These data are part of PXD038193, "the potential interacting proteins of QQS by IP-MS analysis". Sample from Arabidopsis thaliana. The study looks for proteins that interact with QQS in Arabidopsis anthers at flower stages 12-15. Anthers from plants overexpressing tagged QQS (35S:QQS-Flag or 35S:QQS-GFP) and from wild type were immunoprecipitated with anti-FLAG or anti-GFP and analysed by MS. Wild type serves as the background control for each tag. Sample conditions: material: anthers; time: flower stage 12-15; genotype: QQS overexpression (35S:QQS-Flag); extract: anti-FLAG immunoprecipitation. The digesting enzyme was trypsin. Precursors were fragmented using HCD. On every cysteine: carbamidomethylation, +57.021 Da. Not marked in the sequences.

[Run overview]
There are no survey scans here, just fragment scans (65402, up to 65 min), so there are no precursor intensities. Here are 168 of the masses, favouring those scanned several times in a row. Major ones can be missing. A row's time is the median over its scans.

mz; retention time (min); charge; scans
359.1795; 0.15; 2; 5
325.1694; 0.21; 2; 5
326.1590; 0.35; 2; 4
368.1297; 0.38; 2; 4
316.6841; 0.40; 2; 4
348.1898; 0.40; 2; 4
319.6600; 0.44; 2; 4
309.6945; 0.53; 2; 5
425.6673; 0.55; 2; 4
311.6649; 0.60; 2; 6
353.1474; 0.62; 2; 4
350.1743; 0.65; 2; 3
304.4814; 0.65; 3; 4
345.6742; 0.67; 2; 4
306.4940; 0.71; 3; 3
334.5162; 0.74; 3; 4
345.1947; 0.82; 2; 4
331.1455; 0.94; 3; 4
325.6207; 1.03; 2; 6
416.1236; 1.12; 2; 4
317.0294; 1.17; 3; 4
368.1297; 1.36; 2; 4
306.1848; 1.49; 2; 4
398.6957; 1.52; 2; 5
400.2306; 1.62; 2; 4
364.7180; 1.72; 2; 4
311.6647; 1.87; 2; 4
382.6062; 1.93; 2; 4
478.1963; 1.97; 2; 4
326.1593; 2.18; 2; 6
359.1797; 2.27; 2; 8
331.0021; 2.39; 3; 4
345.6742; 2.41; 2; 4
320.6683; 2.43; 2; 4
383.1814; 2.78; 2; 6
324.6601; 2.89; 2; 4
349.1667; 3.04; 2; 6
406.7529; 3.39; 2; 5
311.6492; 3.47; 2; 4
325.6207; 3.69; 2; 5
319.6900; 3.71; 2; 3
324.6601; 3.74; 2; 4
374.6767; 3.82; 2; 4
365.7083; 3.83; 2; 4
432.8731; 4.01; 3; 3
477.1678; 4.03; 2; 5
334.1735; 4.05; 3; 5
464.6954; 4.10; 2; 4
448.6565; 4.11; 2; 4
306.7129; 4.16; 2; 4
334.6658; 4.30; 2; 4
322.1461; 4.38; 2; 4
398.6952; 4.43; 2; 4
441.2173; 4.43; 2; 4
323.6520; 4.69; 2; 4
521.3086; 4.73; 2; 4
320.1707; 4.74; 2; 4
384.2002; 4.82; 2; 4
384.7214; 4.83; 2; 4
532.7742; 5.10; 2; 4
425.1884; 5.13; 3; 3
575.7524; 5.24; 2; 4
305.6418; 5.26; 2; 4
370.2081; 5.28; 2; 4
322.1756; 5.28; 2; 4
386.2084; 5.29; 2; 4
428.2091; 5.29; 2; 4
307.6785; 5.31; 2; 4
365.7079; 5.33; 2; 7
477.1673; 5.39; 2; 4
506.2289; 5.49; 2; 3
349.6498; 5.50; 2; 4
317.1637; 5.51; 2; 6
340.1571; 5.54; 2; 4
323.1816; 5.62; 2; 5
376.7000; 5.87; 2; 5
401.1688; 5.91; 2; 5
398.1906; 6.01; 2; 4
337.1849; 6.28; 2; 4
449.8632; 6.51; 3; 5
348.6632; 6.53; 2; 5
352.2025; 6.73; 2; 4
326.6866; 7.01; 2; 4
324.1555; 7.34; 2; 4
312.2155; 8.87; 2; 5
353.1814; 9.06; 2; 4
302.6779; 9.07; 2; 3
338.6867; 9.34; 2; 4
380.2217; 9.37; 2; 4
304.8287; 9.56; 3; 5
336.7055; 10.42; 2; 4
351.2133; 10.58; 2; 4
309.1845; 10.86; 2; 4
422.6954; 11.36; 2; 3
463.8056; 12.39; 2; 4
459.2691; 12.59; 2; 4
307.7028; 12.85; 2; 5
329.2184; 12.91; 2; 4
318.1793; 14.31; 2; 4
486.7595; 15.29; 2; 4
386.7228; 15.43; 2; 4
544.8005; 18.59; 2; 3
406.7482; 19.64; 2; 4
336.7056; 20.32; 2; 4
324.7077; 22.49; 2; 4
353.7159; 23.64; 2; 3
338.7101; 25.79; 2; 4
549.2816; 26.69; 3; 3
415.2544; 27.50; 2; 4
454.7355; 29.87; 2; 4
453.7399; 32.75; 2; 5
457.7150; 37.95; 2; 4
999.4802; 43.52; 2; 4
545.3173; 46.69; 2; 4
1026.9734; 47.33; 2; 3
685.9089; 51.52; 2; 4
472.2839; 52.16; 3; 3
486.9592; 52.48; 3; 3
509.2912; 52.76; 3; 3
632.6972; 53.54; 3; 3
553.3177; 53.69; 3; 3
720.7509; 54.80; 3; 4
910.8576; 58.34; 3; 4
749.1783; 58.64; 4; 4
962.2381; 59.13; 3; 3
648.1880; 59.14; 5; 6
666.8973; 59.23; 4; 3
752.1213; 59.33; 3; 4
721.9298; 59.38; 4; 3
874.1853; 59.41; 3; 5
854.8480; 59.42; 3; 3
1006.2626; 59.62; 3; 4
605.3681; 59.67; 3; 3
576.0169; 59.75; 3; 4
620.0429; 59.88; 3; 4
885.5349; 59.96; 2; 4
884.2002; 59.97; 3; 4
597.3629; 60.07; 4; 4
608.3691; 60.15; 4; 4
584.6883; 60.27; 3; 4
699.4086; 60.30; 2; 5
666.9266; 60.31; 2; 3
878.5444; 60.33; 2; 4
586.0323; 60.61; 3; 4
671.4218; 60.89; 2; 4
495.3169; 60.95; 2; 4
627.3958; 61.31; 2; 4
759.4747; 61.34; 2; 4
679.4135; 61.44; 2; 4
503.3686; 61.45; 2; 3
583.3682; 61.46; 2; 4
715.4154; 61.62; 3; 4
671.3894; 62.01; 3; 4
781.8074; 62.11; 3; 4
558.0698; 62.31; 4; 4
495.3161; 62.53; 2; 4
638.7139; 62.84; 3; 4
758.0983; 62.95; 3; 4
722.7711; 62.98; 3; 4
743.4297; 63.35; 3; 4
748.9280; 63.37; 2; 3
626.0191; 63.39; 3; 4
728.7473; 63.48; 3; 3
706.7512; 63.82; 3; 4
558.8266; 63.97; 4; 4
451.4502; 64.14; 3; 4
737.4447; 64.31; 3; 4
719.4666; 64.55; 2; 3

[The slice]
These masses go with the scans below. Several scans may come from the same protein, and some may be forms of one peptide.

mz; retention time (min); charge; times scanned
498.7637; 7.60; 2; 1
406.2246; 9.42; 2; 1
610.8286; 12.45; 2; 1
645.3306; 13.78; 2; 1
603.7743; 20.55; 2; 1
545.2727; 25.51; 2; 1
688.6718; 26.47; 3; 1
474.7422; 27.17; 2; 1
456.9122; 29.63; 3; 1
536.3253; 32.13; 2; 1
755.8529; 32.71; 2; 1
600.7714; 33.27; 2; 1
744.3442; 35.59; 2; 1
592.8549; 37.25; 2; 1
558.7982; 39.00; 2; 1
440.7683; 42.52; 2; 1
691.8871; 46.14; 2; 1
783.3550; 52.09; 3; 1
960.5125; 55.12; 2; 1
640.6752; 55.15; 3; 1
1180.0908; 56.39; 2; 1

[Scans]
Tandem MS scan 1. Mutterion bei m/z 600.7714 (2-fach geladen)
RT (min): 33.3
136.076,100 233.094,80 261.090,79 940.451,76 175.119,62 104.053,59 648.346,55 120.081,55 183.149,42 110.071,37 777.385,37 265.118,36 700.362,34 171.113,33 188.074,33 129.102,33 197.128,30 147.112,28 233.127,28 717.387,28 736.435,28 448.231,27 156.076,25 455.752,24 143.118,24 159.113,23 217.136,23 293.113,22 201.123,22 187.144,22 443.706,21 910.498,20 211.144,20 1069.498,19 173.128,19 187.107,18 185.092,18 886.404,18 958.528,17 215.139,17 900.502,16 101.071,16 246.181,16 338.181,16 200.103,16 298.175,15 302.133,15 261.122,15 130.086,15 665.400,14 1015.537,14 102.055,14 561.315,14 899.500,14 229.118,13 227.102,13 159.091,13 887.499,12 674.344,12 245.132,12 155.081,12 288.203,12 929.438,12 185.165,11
Peak identities: {"Y immonium": 136.076, "a2": 233.094, "b2": 261.090, "y7": 940.451, "y1": 175.119, "M immonium": 104.053, "y5": 648.346, "y6": 777.385, "y3": 448.231, "y8": 1069.498, "E immonium": 102.055, "y4": 561.315, "W immonium": 159.091}
ID: MEYESISWR, 0.99
Protein: Probable transmembrane GTPase FZO-like, chloroplastic (FZL, Q1KPV0)

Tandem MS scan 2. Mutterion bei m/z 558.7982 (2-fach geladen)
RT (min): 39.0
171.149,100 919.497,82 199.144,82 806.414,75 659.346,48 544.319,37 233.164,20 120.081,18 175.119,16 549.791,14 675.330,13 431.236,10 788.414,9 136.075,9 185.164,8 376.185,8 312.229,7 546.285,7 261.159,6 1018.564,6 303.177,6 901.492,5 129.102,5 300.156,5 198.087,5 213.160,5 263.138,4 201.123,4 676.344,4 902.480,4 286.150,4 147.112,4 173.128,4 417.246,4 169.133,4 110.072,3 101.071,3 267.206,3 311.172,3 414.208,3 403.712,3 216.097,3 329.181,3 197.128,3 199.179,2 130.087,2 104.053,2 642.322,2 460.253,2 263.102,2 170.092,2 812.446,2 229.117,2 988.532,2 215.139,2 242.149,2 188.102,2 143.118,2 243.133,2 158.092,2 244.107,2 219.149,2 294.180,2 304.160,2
Peak identities: {"y1": 175.119, "parent-H2O²⁺": 549.791, "y5": 675.330, "y6": 788.414, "y4": 546.285, "y7": 901.492, "b2-H2O": 198.087, "y2-H2O": 286.150, "y3": 417.246, "a1": 101.071, "b3-H2O": 311.172, "b2": 216.097, "b3": 329.181, "y8": 988.532, "a2": 188.102, "y1-NH3": 158.092, "y2": 304.160}
ID: QSLLEEIER, 0.90
Protein: TSK-associating protein 1 (TSA1, F4ICX9)

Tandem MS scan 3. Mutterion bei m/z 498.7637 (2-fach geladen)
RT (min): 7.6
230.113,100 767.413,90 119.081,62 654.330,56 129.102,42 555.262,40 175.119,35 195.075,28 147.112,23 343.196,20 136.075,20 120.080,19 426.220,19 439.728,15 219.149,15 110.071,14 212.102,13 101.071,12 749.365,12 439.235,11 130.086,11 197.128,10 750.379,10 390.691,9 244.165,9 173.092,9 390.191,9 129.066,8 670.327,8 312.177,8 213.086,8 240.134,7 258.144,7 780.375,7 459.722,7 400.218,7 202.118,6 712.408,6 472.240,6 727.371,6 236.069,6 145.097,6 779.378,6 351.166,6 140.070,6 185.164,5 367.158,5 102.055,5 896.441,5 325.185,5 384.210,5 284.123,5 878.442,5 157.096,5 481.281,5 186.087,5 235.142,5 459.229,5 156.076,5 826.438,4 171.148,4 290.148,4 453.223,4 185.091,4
Peak identities: {"b2": 230.113, "y6": 767.413, "y5": 654.330, "y4": 555.262, "y1": 175.119, "b3": 343.196, "y3": 426.220, "y7-NH3²⁺": 439.728, "H immonium": 110.071, "b2-H2O": 212.102, "Q immonium": 101.071, "y7-H2O²⁺": 439.235, "y6-NH3": 750.379, "y2": 312.177, "b2-NH3": 213.086, "a2": 202.118, "E immonium": 102.055, "b3-H2O": 325.185, "y6²⁺": 384.210, "y7-NH3": 878.442}
ID: TQLVENHR, 0.99
Protein: TSK-associating protein 1 (TSA1, F4ICX9)

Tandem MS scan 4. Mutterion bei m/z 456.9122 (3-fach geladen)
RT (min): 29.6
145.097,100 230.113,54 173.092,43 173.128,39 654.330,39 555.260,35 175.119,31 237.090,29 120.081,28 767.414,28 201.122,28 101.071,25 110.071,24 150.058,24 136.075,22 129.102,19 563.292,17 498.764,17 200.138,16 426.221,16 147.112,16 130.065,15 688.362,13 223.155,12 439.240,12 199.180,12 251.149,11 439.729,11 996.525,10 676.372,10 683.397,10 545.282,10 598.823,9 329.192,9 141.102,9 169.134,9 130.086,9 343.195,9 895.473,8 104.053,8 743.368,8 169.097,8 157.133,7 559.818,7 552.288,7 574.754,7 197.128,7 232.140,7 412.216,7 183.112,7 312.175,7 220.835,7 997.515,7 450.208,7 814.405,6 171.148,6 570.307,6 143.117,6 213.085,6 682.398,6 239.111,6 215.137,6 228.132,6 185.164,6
Against scan 3, the neutral mass is about 372.20 Da heavier. Recurring here: scan 3's y1, y2, y3, y4, y5 and y6.
Peak identities: {"a2": 145.097, "b2": 173.092, "y5": 654.330, "y4": 555.260, "y1": 175.119, "y6": 767.414, "Q immonium": 101.071, "H immonium": 110.071, "y8²⁺": 498.764, "y3": 426.221, "y7-NH3²⁺": 439.729, "y8": 996.525, "y10²⁺": 598.823, "int LTQ": 343.195, "y7": 895.473, "y2": 312.175}
ID: TASLTQLVENHR, 0.99
Protein: TSK-associating protein 1 (TSA1, F4ICX9)

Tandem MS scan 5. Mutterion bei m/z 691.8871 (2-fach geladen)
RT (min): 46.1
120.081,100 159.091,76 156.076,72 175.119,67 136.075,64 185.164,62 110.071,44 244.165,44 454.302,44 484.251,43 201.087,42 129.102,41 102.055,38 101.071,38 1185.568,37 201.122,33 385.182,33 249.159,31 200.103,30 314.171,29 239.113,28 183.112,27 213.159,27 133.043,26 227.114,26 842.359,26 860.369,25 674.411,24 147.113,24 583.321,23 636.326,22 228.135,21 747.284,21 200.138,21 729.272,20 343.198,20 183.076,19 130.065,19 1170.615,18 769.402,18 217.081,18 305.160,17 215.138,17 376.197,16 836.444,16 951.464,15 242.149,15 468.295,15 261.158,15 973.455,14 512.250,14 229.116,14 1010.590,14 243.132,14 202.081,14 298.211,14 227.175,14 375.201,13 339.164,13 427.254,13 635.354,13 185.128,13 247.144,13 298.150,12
Peak identities: {"a2": 185.164, "y2": 244.165, "y4": 454.302, "y1-H2O": 129.102, "E immonium": 102.055, "b2": 213.159, "C(cam) immonium": 133.043, "y1": 147.113, "y10": 1170.615, "y9": 1010.590}
ID: LVCSELNIPLPK, 0.90
Protein: ABC1 family protein (At5g24810, F4KIJ2)

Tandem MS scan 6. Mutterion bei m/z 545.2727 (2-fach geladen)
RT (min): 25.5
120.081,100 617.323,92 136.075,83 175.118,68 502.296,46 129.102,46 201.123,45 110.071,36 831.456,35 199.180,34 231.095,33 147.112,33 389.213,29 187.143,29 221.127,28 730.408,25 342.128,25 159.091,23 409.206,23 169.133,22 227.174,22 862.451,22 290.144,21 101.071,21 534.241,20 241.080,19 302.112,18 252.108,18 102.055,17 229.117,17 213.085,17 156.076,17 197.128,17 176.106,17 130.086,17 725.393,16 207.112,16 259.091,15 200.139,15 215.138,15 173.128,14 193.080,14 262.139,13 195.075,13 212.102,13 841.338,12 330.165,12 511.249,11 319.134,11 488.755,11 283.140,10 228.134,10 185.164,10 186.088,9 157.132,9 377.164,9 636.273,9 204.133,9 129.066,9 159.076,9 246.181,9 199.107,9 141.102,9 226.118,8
Peak identities: {"y5": 617.323, "y1": 175.118, "y4": 502.296, "y7": 831.456, "a2": 231.095, "y3": 389.213, "y6": 730.408, "b3-H2O": 342.128, "y2": 290.144, "b2-H2O": 241.080, "a1": 102.055, "b2": 259.091, "int TLD": 330.165}
ID: EETLDLVDR, 0.99
Protein: Probable transmembrane GTPase FZO-like, chloroplastic (FZL, Q1KPV0)

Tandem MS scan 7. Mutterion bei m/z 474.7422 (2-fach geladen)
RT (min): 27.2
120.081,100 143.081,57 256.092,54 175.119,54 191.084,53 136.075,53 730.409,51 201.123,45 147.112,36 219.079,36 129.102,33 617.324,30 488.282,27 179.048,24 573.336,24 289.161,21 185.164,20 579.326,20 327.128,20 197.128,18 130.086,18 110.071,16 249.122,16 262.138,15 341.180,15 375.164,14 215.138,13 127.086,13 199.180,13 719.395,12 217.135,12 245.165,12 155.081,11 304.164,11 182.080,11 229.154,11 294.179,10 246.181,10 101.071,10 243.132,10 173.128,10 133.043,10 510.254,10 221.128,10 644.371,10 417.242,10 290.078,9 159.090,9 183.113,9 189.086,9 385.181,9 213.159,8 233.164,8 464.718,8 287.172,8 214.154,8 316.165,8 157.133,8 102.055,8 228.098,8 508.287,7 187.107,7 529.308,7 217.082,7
Peak identities: {"y1": 175.119, "a2": 191.084, "y6": 730.409, "b2": 219.079, "y5": 617.324, "y4": 488.282, "y2": 304.164, "y3": 417.242, "E immonium": 102.055}
ID: SMLEAIER, 0.99
Protein: TSK-associating protein 1 (TSA1, F4ICX9) (or a close relative)

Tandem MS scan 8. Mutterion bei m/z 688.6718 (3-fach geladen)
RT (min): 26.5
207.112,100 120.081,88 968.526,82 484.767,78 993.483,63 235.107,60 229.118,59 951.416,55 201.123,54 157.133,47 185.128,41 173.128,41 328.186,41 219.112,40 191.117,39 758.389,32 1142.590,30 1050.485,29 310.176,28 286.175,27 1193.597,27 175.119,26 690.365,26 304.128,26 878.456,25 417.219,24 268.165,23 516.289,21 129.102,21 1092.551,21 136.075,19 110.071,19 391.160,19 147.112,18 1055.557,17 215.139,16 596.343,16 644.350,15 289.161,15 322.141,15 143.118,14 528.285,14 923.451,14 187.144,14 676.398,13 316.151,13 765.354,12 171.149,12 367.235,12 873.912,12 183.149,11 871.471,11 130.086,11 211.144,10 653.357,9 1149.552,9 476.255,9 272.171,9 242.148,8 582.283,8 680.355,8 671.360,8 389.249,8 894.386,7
Peak identities: {"F immonium": 120.081, "b2": 219.112, "a2": 191.117, "y2": 310.176, "y1-H2O": 129.102, "Y immonium": 136.075, "H immonium": 110.071, "y1": 147.112, "y15²⁺": 923.451, "y14²⁺": 873.912, "y1-NH3": 130.086}
ID: FAVDEHNKNENLTLEYK, 0.90
Protein: Cysteine proteinase inhibitor 1 (CYS1, Q945Q1)
Looks chimeric with: SFSSPLNQVQNR/2 at m/z 688.85, with y1 175.119, b2 235.107, y2 289.161, b3 322.141, y3 417.219, y4 516.289, y5 644.350, y6 758.389, y7 871.471, y8 968.526, y9 1055.557, y10 1142.590

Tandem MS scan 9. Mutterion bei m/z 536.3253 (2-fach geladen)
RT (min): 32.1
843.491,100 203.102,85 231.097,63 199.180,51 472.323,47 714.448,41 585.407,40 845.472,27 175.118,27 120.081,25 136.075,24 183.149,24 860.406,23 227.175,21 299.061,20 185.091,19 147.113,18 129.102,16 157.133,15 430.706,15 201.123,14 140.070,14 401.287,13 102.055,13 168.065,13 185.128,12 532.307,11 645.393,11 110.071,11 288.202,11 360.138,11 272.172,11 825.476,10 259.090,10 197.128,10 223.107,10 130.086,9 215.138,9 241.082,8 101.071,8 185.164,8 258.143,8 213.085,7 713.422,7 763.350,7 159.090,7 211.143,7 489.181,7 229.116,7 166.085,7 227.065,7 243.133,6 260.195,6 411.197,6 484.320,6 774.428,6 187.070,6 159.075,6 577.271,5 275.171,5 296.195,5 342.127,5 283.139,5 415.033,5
Peak identities: {"a2": 199.180, "y8": 845.472, "b2": 227.175, "y1": 147.113, "y1-H2O": 129.102, "E immonium": 102.055, "y5": 532.307, "y6": 645.393, "y1-NH3": 130.086, "Q immonium": 101.071, "y2-NH3": 258.143, "y7": 774.428, "y2": 275.171}
ID: LLAELGSIQK, 0.99
Protein: ABC1 family protein (At5g24810, F4KIJ2)
Looks chimeric with: TEEEIALLR/2 at m/z 537.30, with y1 175.118, b2 231.097, y2 288.202, b3 360.138, y3 401.287, y4 472.323, b4 489.181, y5 585.407, y6 714.448, y7 843.491

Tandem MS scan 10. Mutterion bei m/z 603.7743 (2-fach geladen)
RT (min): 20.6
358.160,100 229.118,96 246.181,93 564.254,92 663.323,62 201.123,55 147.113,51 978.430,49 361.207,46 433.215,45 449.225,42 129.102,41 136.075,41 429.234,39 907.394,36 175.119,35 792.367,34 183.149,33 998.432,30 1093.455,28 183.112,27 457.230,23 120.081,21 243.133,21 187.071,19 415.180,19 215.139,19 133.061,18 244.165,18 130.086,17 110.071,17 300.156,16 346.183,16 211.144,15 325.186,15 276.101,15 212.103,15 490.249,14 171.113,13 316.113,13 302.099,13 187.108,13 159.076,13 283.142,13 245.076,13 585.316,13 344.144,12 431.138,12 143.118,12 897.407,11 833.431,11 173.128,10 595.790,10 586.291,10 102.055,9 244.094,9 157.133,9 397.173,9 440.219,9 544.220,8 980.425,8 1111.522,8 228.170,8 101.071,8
Peak identities: {"b2": 229.118, "y5": 564.254, "y6": 663.323, "a2": 201.123, "y9": 978.430, "y4": 433.215, "y8": 907.394, "y1": 175.119, "y7": 792.367, "y10": 1093.455, "b4": 415.180, "b3": 300.156, "y3": 346.183, "int MSG": 276.101, "int ADE": 316.113, "int DAD": 302.099, "int DEV": 344.144, "int DADE": 431.138, "E immonium": 102.055, "b4-H2O": 397.173, "b5": 544.220}
ID: LDADEVMSGNR, 0.99
Protein: Probable transmembrane GTPase FZO-like, chloroplastic (FZL, Q1KPV0)

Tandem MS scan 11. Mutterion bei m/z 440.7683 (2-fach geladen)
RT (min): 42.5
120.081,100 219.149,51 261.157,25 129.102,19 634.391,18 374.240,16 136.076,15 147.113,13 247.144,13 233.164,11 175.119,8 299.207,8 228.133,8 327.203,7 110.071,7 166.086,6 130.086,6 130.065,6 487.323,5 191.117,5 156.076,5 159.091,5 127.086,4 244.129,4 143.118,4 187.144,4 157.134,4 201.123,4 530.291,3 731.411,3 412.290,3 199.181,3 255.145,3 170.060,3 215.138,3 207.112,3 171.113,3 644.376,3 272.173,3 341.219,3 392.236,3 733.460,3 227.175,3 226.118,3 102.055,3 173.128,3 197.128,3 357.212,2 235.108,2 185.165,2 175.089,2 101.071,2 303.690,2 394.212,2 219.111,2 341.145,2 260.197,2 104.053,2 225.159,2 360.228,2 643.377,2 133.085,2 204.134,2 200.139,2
Peak identities: {"F immonium": 120.081, "a2": 219.149, "y2": 261.157, "y1-H2O": 129.102, "y5": 634.391, "y3": 374.240, "y1": 147.113, "b2": 247.144, "int LN": 228.133, "y1-NH3": 130.086, "y4": 487.323, "y2-NH3": 244.129, "int IL-CO": 199.181, "int ILN": 341.219, "y6": 733.460, "int IL": 227.175, "y3-NH3": 357.212, "b3": 394.212, "int VFI": 360.228, "int LN-CO": 200.139}
ID: FVFILNK, 0.99
Protein: Probable transmembrane GTPase FZO-like, chloroplastic (FZL, Q1KPV0)

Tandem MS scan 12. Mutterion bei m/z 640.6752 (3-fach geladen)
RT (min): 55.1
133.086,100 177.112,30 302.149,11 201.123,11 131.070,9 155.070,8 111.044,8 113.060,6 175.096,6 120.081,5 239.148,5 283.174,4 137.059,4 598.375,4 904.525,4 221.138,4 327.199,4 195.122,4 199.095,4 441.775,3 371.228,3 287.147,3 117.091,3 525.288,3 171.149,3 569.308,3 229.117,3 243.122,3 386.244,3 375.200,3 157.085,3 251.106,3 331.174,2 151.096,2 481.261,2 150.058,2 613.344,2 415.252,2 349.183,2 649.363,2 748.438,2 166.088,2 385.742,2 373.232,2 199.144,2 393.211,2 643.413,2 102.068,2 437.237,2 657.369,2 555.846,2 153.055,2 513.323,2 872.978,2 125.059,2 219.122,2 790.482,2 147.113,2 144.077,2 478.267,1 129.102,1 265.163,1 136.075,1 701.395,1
Peak identities: {"a2": 201.123, "F immonium": 120.081, "y8": 904.525, "b2": 229.117, "y6": 643.413, "y7": 790.482, "y1": 147.113, "y1-H2O": 129.102, "y13-NH3²⁺": 701.395}
ID: DLSDATSNLVNFVNIVAK, 0.80; else something unlisted, 0.20
Protein: Probable transmembrane GTPase FZO-like, chloroplastic (FZL, Q1KPV0), if the peptide is right

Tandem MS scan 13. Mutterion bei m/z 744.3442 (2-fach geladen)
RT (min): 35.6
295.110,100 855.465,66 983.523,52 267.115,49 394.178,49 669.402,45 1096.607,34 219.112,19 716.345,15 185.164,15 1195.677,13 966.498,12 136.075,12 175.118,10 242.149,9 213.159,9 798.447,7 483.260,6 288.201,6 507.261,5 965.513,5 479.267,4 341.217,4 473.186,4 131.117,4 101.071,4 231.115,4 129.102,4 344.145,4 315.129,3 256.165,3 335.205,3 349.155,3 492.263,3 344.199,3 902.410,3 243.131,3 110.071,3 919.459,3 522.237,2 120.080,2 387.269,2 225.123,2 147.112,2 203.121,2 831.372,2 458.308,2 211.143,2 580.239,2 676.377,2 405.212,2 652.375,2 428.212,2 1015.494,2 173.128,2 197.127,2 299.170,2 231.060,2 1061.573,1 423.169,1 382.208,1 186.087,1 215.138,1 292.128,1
Peak identities: {"y6": 716.345, "y1": 175.118, "b4": 473.186, "b3": 344.145, "y8": 902.410, "y7": 831.372, "y9": 1015.494, "b2": 231.060}
ID: DDLEIADPGSNWR, 0.90
Protein: Probable transmembrane GTPase FZO-like, chloroplastic (FZL, Q1KPV0)

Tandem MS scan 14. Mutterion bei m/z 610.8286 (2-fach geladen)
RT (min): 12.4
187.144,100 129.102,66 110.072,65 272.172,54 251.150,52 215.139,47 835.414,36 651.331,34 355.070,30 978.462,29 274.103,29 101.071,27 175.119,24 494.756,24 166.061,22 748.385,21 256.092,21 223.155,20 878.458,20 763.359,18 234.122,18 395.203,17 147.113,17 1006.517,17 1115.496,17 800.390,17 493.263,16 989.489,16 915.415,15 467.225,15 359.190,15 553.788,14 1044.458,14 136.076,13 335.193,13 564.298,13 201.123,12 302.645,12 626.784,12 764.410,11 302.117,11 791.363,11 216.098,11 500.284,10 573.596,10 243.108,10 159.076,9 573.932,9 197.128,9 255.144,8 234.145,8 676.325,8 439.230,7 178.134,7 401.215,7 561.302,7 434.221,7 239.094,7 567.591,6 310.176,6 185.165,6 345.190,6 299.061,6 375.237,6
Peak identities: {"a2": 187.144, "y1-H2O": 129.102, "b2": 215.139, "y7": 651.331, "Q immonium": 101.071, "y10-H2O²⁺": 494.756, "y9": 878.458, "y1": 147.113, "y10": 1006.517, "y5": 493.263, "y10-NH3": 989.489, "y3": 335.193, "y6": 564.298, "y8": 764.410, "int SAG": 216.098, "b2-H2O": 197.128, "y2": 234.145, "b4-H2O": 439.230}
ID: TIQNLSAGTTSK, 0.99
Protein: Probable transmembrane GTPase FZO-like, chloroplastic (FZL, Q1KPV0)

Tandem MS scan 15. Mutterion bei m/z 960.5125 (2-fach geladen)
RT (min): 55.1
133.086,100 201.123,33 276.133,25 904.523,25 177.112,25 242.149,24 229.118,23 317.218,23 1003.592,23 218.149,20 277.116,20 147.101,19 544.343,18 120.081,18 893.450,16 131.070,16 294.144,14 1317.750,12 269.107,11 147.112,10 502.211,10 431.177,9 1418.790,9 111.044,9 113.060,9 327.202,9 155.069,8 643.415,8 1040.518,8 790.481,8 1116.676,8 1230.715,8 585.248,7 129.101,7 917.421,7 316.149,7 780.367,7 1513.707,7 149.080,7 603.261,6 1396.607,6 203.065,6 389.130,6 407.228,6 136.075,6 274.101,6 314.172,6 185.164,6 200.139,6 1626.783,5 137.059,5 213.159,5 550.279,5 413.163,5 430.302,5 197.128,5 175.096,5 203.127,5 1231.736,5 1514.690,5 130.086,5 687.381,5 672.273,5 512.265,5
Peak identities: {"a2": 201.123, "y8": 904.523, "b2": 229.118, "y3": 317.218, "y9": 1003.592, "y2": 218.149, "y5": 544.343, "F immonium": 120.081, "y12": 1317.750, "y1": 147.112, "b5": 502.211, "b4": 431.177, "y13": 1418.790, "int NLV": 327.202, "y6": 643.415, "y7": 790.481, "y10": 1116.676, "y11": 1230.715, "b6-H2O": 585.248, "y1-H2O": 129.101, "b9": 917.421, "b3": 316.149, "b6": 603.261, "int SD": 203.065, "int SDA": 274.101, "int LV-CO": 185.164, "y2-H2O": 200.139, "int LV": 213.159, "b4-H2O": 413.163, "y4": 430.302, "y1-NH3": 130.086}
ID: DLSDATSNLVNFVNIVAK, 0.99
Protein: Probable transmembrane GTPase FZO-like, chloroplastic (FZL, Q1KPV0)

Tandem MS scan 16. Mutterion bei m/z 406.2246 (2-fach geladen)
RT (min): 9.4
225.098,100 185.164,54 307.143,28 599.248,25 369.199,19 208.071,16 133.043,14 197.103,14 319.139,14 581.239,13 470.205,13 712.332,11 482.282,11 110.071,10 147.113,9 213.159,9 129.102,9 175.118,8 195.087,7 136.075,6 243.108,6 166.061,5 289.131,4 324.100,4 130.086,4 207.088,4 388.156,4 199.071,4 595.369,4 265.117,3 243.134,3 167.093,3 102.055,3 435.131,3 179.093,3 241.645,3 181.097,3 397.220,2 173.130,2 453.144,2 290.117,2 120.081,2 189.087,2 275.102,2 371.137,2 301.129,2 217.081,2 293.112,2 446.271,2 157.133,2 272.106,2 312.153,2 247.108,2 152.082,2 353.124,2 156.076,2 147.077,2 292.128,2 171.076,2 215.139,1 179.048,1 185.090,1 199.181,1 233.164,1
Peak identities: {"y3": 369.199, "y4": 482.282, "H immonium": 110.071, "y1": 175.118, "b2-H2O": 199.071, "y5": 595.369, "a1": 102.055, "y4²⁺": 241.645, "parent-H2O²⁺": 397.220, "a2": 189.087, "b2": 217.081, "b3-H2O": 312.153}
ID: ESLLGHR, 0.90
Protein: TSK-associating protein 1 (TSA1, F4ICX9)

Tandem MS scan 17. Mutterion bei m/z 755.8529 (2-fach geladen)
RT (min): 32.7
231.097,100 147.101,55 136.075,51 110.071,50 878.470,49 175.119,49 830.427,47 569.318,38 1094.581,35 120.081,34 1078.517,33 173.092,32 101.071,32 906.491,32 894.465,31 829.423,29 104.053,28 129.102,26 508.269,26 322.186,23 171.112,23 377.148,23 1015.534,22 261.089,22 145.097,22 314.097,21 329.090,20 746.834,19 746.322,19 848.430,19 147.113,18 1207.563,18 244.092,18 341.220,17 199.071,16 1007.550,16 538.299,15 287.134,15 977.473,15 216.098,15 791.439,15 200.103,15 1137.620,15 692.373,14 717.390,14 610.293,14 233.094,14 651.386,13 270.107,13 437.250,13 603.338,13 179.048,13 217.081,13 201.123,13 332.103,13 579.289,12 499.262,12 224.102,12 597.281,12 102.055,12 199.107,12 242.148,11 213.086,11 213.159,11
Peak identities: {"y1": 175.119, "y7-H2O": 830.427, "y9": 1078.517, "b2": 173.092, "M immonium": 104.053, "a2": 145.097, "y7": 848.430, "y10": 1207.563, "y2-NH3": 287.134, "y8": 977.473, "y6": 717.390, "E immonium": 102.055}
ID: TAMETEMNSIVER, 0.90; else DSEYHSVIQEFR via the M+1 peak, 0.05
Protein: PDZ domain-containing protein (AN1_LOCUS26087, A0A654GC64)
Looks chimeric with: ESAQSLNELTYVR/2 at m/z 755.39, with b2 217.081, y3 437.250, y4 538.299, y5 651.386, y7 894.465, y8 1007.550, y9 1094.581

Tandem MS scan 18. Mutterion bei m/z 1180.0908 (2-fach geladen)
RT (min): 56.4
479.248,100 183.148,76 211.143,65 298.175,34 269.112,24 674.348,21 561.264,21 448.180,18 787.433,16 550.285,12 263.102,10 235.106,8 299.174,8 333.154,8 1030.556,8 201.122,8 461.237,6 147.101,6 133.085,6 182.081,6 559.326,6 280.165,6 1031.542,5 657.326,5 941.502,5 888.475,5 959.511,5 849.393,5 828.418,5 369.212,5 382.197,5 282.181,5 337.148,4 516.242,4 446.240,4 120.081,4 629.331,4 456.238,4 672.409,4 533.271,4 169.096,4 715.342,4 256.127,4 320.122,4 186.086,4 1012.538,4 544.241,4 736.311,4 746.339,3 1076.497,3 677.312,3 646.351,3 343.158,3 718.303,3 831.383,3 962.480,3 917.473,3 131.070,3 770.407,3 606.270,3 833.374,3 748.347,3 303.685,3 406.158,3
Peak identities: {"y4": 479.248, "int PI-CO": 183.148, "int PI": 211.143, "int PIS": 298.175, "y2": 269.112, "b6": 674.348, "b5": 561.264, "b4": 448.180, "b7": 787.433, "y5": 550.285, "b2": 263.102, "a2": 235.106, "int FGQ": 333.154, "b10": 1030.556, "int LS": 201.122, "y4-H2O": 461.237, "y1": 182.081, "int PIS-H2O": 280.165, "b6-NH3": 657.326, "b9-H2O": 941.502, "b8": 888.475, "b9": 959.511, "int SAPI": 369.212, "y3": 382.197, "int API": 282.181, "int FGQI": 446.240, "F immonium": 120.081, "a5": 533.271, "int AP": 169.096, "int SAP": 256.127, "b3": 320.122, "int GQ": 186.086, "b10-H2O": 1012.538, "b5-NH3": 544.241, "a6": 646.351, "int SSAP": 343.158, "b7-NH3": 770.407, "int FEE": 406.158}
ID: DFGQILITAASFEELSSAPISY, 0.99
Protein: TSK-associating protein 1 (TSA1, F4ICX9)

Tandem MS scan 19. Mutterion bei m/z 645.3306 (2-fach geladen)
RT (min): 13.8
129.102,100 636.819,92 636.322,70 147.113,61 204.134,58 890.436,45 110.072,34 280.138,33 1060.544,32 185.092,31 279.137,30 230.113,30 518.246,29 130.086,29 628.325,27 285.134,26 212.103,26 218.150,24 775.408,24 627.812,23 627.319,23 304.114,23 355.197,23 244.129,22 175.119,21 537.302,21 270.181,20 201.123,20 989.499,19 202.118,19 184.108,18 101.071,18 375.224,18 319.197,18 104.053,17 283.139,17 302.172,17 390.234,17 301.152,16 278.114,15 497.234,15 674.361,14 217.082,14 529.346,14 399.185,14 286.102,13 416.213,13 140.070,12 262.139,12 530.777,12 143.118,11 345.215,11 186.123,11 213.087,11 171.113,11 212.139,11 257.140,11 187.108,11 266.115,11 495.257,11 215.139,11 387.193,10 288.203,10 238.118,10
Peak identities: {"y1-H2O": 129.102, "parent-NH3²⁺": 636.819, "parent-H2O²⁺": 636.322, "y1": 147.113, "y8": 890.436, "H immonium": 110.072, "y10": 1060.544, "b2": 230.113, "y1-NH3": 130.086, "int HF": 285.134, "b2-H2O": 212.103, "y2": 218.150, "y7": 775.408, "int ATA": 244.129, "y5": 537.302, "y2-NH3": 201.123, "y9": 989.499, "a2": 202.118, "a1": 101.071, "y3": 319.197, "b3-H2O": 283.139, "y3-NH3": 302.172, "y4": 390.234, "b3": 301.152, "b5-H2O": 497.234, "y6": 674.361, "int DT": 217.082, "y10²⁺": 530.777, "int AV-CO": 143.118, "b2-NH3": 213.087, "int AV": 171.113, "int HF-CO": 257.140, "y9²⁺": 495.257}
ID: QTAVDTHFATAK, 0.99
Protein: TSK-associating protein 1 (TSA1, F4ICX9)

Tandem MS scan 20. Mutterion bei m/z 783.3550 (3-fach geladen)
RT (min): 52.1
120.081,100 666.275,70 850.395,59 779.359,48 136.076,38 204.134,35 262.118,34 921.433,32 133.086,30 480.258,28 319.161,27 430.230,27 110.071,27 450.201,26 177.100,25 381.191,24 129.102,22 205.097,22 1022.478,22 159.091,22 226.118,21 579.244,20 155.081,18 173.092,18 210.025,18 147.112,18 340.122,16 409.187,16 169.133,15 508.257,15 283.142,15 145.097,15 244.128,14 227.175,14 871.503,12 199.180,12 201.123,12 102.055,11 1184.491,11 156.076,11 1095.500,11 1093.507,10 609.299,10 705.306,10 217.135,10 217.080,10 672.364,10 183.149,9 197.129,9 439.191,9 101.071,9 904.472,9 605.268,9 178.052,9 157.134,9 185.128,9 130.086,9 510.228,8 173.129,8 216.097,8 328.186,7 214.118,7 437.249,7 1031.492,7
Peak identities: {"F immonium": 120.081, "y6": 666.275, "y8": 850.395, "y7": 779.359, "y2": 204.134, "b3": 262.118, "y9": 921.433, "a5": 480.258, "y3": 319.161, "y4": 450.201, "a2": 177.100, "a4": 381.191, "y1-H2O": 129.102, "b2": 205.097, "y10": 1022.478, "int AAT-H2O": 226.118, "y5": 579.244, "int AT-H2O": 155.081, "int AT": 173.092, "y1": 147.112, "b4": 409.187, "b5": 508.257, "int AT-CO": 145.097, "int AAT": 244.128, "int IS": 201.123, "E immonium": 102.055, "b11": 1184.491, "int SE": 217.080, "b6-NH3": 605.268, "int AI-CO": 157.134, "int AI": 185.128, "y1-NH3": 130.086, "int IS-CO": 173.129, "int VN": 214.118}
ID: GFGFVNFNDEGAATAAISEMDGK, 0.99
Protein: Glycine-rich RNA-binding protein 2, mitochondrial (RBG2, Q9SVM8)

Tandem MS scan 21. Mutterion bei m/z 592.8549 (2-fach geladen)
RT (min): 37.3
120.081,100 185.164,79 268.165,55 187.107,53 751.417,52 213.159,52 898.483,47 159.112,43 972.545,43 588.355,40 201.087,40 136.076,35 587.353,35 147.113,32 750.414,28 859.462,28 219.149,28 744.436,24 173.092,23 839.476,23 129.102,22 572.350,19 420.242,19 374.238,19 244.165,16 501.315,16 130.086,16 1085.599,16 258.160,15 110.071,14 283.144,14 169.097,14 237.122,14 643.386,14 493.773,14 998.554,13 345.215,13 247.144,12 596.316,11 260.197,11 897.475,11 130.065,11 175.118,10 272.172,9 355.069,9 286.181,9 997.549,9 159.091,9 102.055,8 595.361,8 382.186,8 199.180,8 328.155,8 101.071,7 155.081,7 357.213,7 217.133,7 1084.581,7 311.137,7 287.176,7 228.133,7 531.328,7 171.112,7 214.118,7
Peak identities: {"a2": 185.164, "b2": 213.159, "y10": 972.545, "y9": 859.462, "y8": 744.436, "y6": 572.350, "y5": 501.315, "y7": 643.386, "y1": 175.118, "int AGV": 228.133}
ID: VIIDTAAGVLGR, 0.99
Protein: ABC1 family protein (At5g24810, F4KIJ2)
Looks chimeric with: VSVFYGGVNIK/2 at m/z 591.83, with y1 147.113, b2 187.107, y2 260.197, y3 374.238, y6 587.353, y7 750.414, y8 897.475

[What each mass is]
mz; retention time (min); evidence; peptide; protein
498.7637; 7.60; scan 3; TQLVENHR; TSA1
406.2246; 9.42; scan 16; ESLLGHR; TSA1
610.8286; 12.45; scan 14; TIQNLSAGTTSK; FZL
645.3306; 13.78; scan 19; QTAVDTHFATAK; TSA1
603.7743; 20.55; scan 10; LDADEVMSGNR; FZL
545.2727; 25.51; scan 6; EETLDLVDR; FZL
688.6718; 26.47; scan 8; FAVDEHNKNENLTLEYK; CYS1
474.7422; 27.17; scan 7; SMLEAIER; TSA1 (or a close relative)
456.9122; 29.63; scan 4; TASLTQLVENHR; TSA1
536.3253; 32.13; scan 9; LLAELGSIQK; ABC1 family protein (F4KIJ2)
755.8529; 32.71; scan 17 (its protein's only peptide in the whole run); TAMETEMNSIVER; PDZ domain-containing protein (A0A654GC64) (rests on one peptide)
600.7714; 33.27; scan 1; MEYESISWR; FZL
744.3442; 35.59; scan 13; DDLEIADPGSNWR; FZL
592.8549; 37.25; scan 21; VIIDTAAGVLGR; ABC1 family protein (F4KIJ2)
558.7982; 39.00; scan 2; QSLLEEIER; TSA1
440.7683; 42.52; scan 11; FVFILNK; FZL
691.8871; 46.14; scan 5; LVCSELNIPLPK; ABC1 family protein (F4KIJ2)
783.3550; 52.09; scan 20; GFGFVNFNDEGAATAAISEMDGK; RBG2
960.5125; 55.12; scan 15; DLSDATSNLVNFVNIVAK; FZL
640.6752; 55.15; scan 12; DLSDATSNLVNFVNIVAK (uncertain); FZL, if the peptide is right
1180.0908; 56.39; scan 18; DFGQILITAASFEELSSAPISY; TSA1

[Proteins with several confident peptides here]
- Scans 1, 6, 10, 11, 13, 14 and 15: 7 peptides of Probable transmembrane GTPase FZO-like, chloroplastic (FZL, Q1KPV0). These scans cover residues 85-104, 479-485, 539-551, 627-635, 754-765 and 849-866 of its 912 residues. Scan 12 may belong here too.
- Scans 2, 3, 4, 7, 16, 18 and 19: 7 peptides of TSK-associating protein 1 (TSA1, F4ICX9). These scans cover residues 181-189, 221-228, 533-544, 548-554, 598-619 and 658-669 of its 759 residues. 1 of the peptides could also come from a close relative.
- Scans 5, 9 and 21: 3 peptides of ABC1 family protein (At5g24810, F4KIJ2). These scans cover residues 561-570, 584-595 and 1011-1022 of its 1040 residues.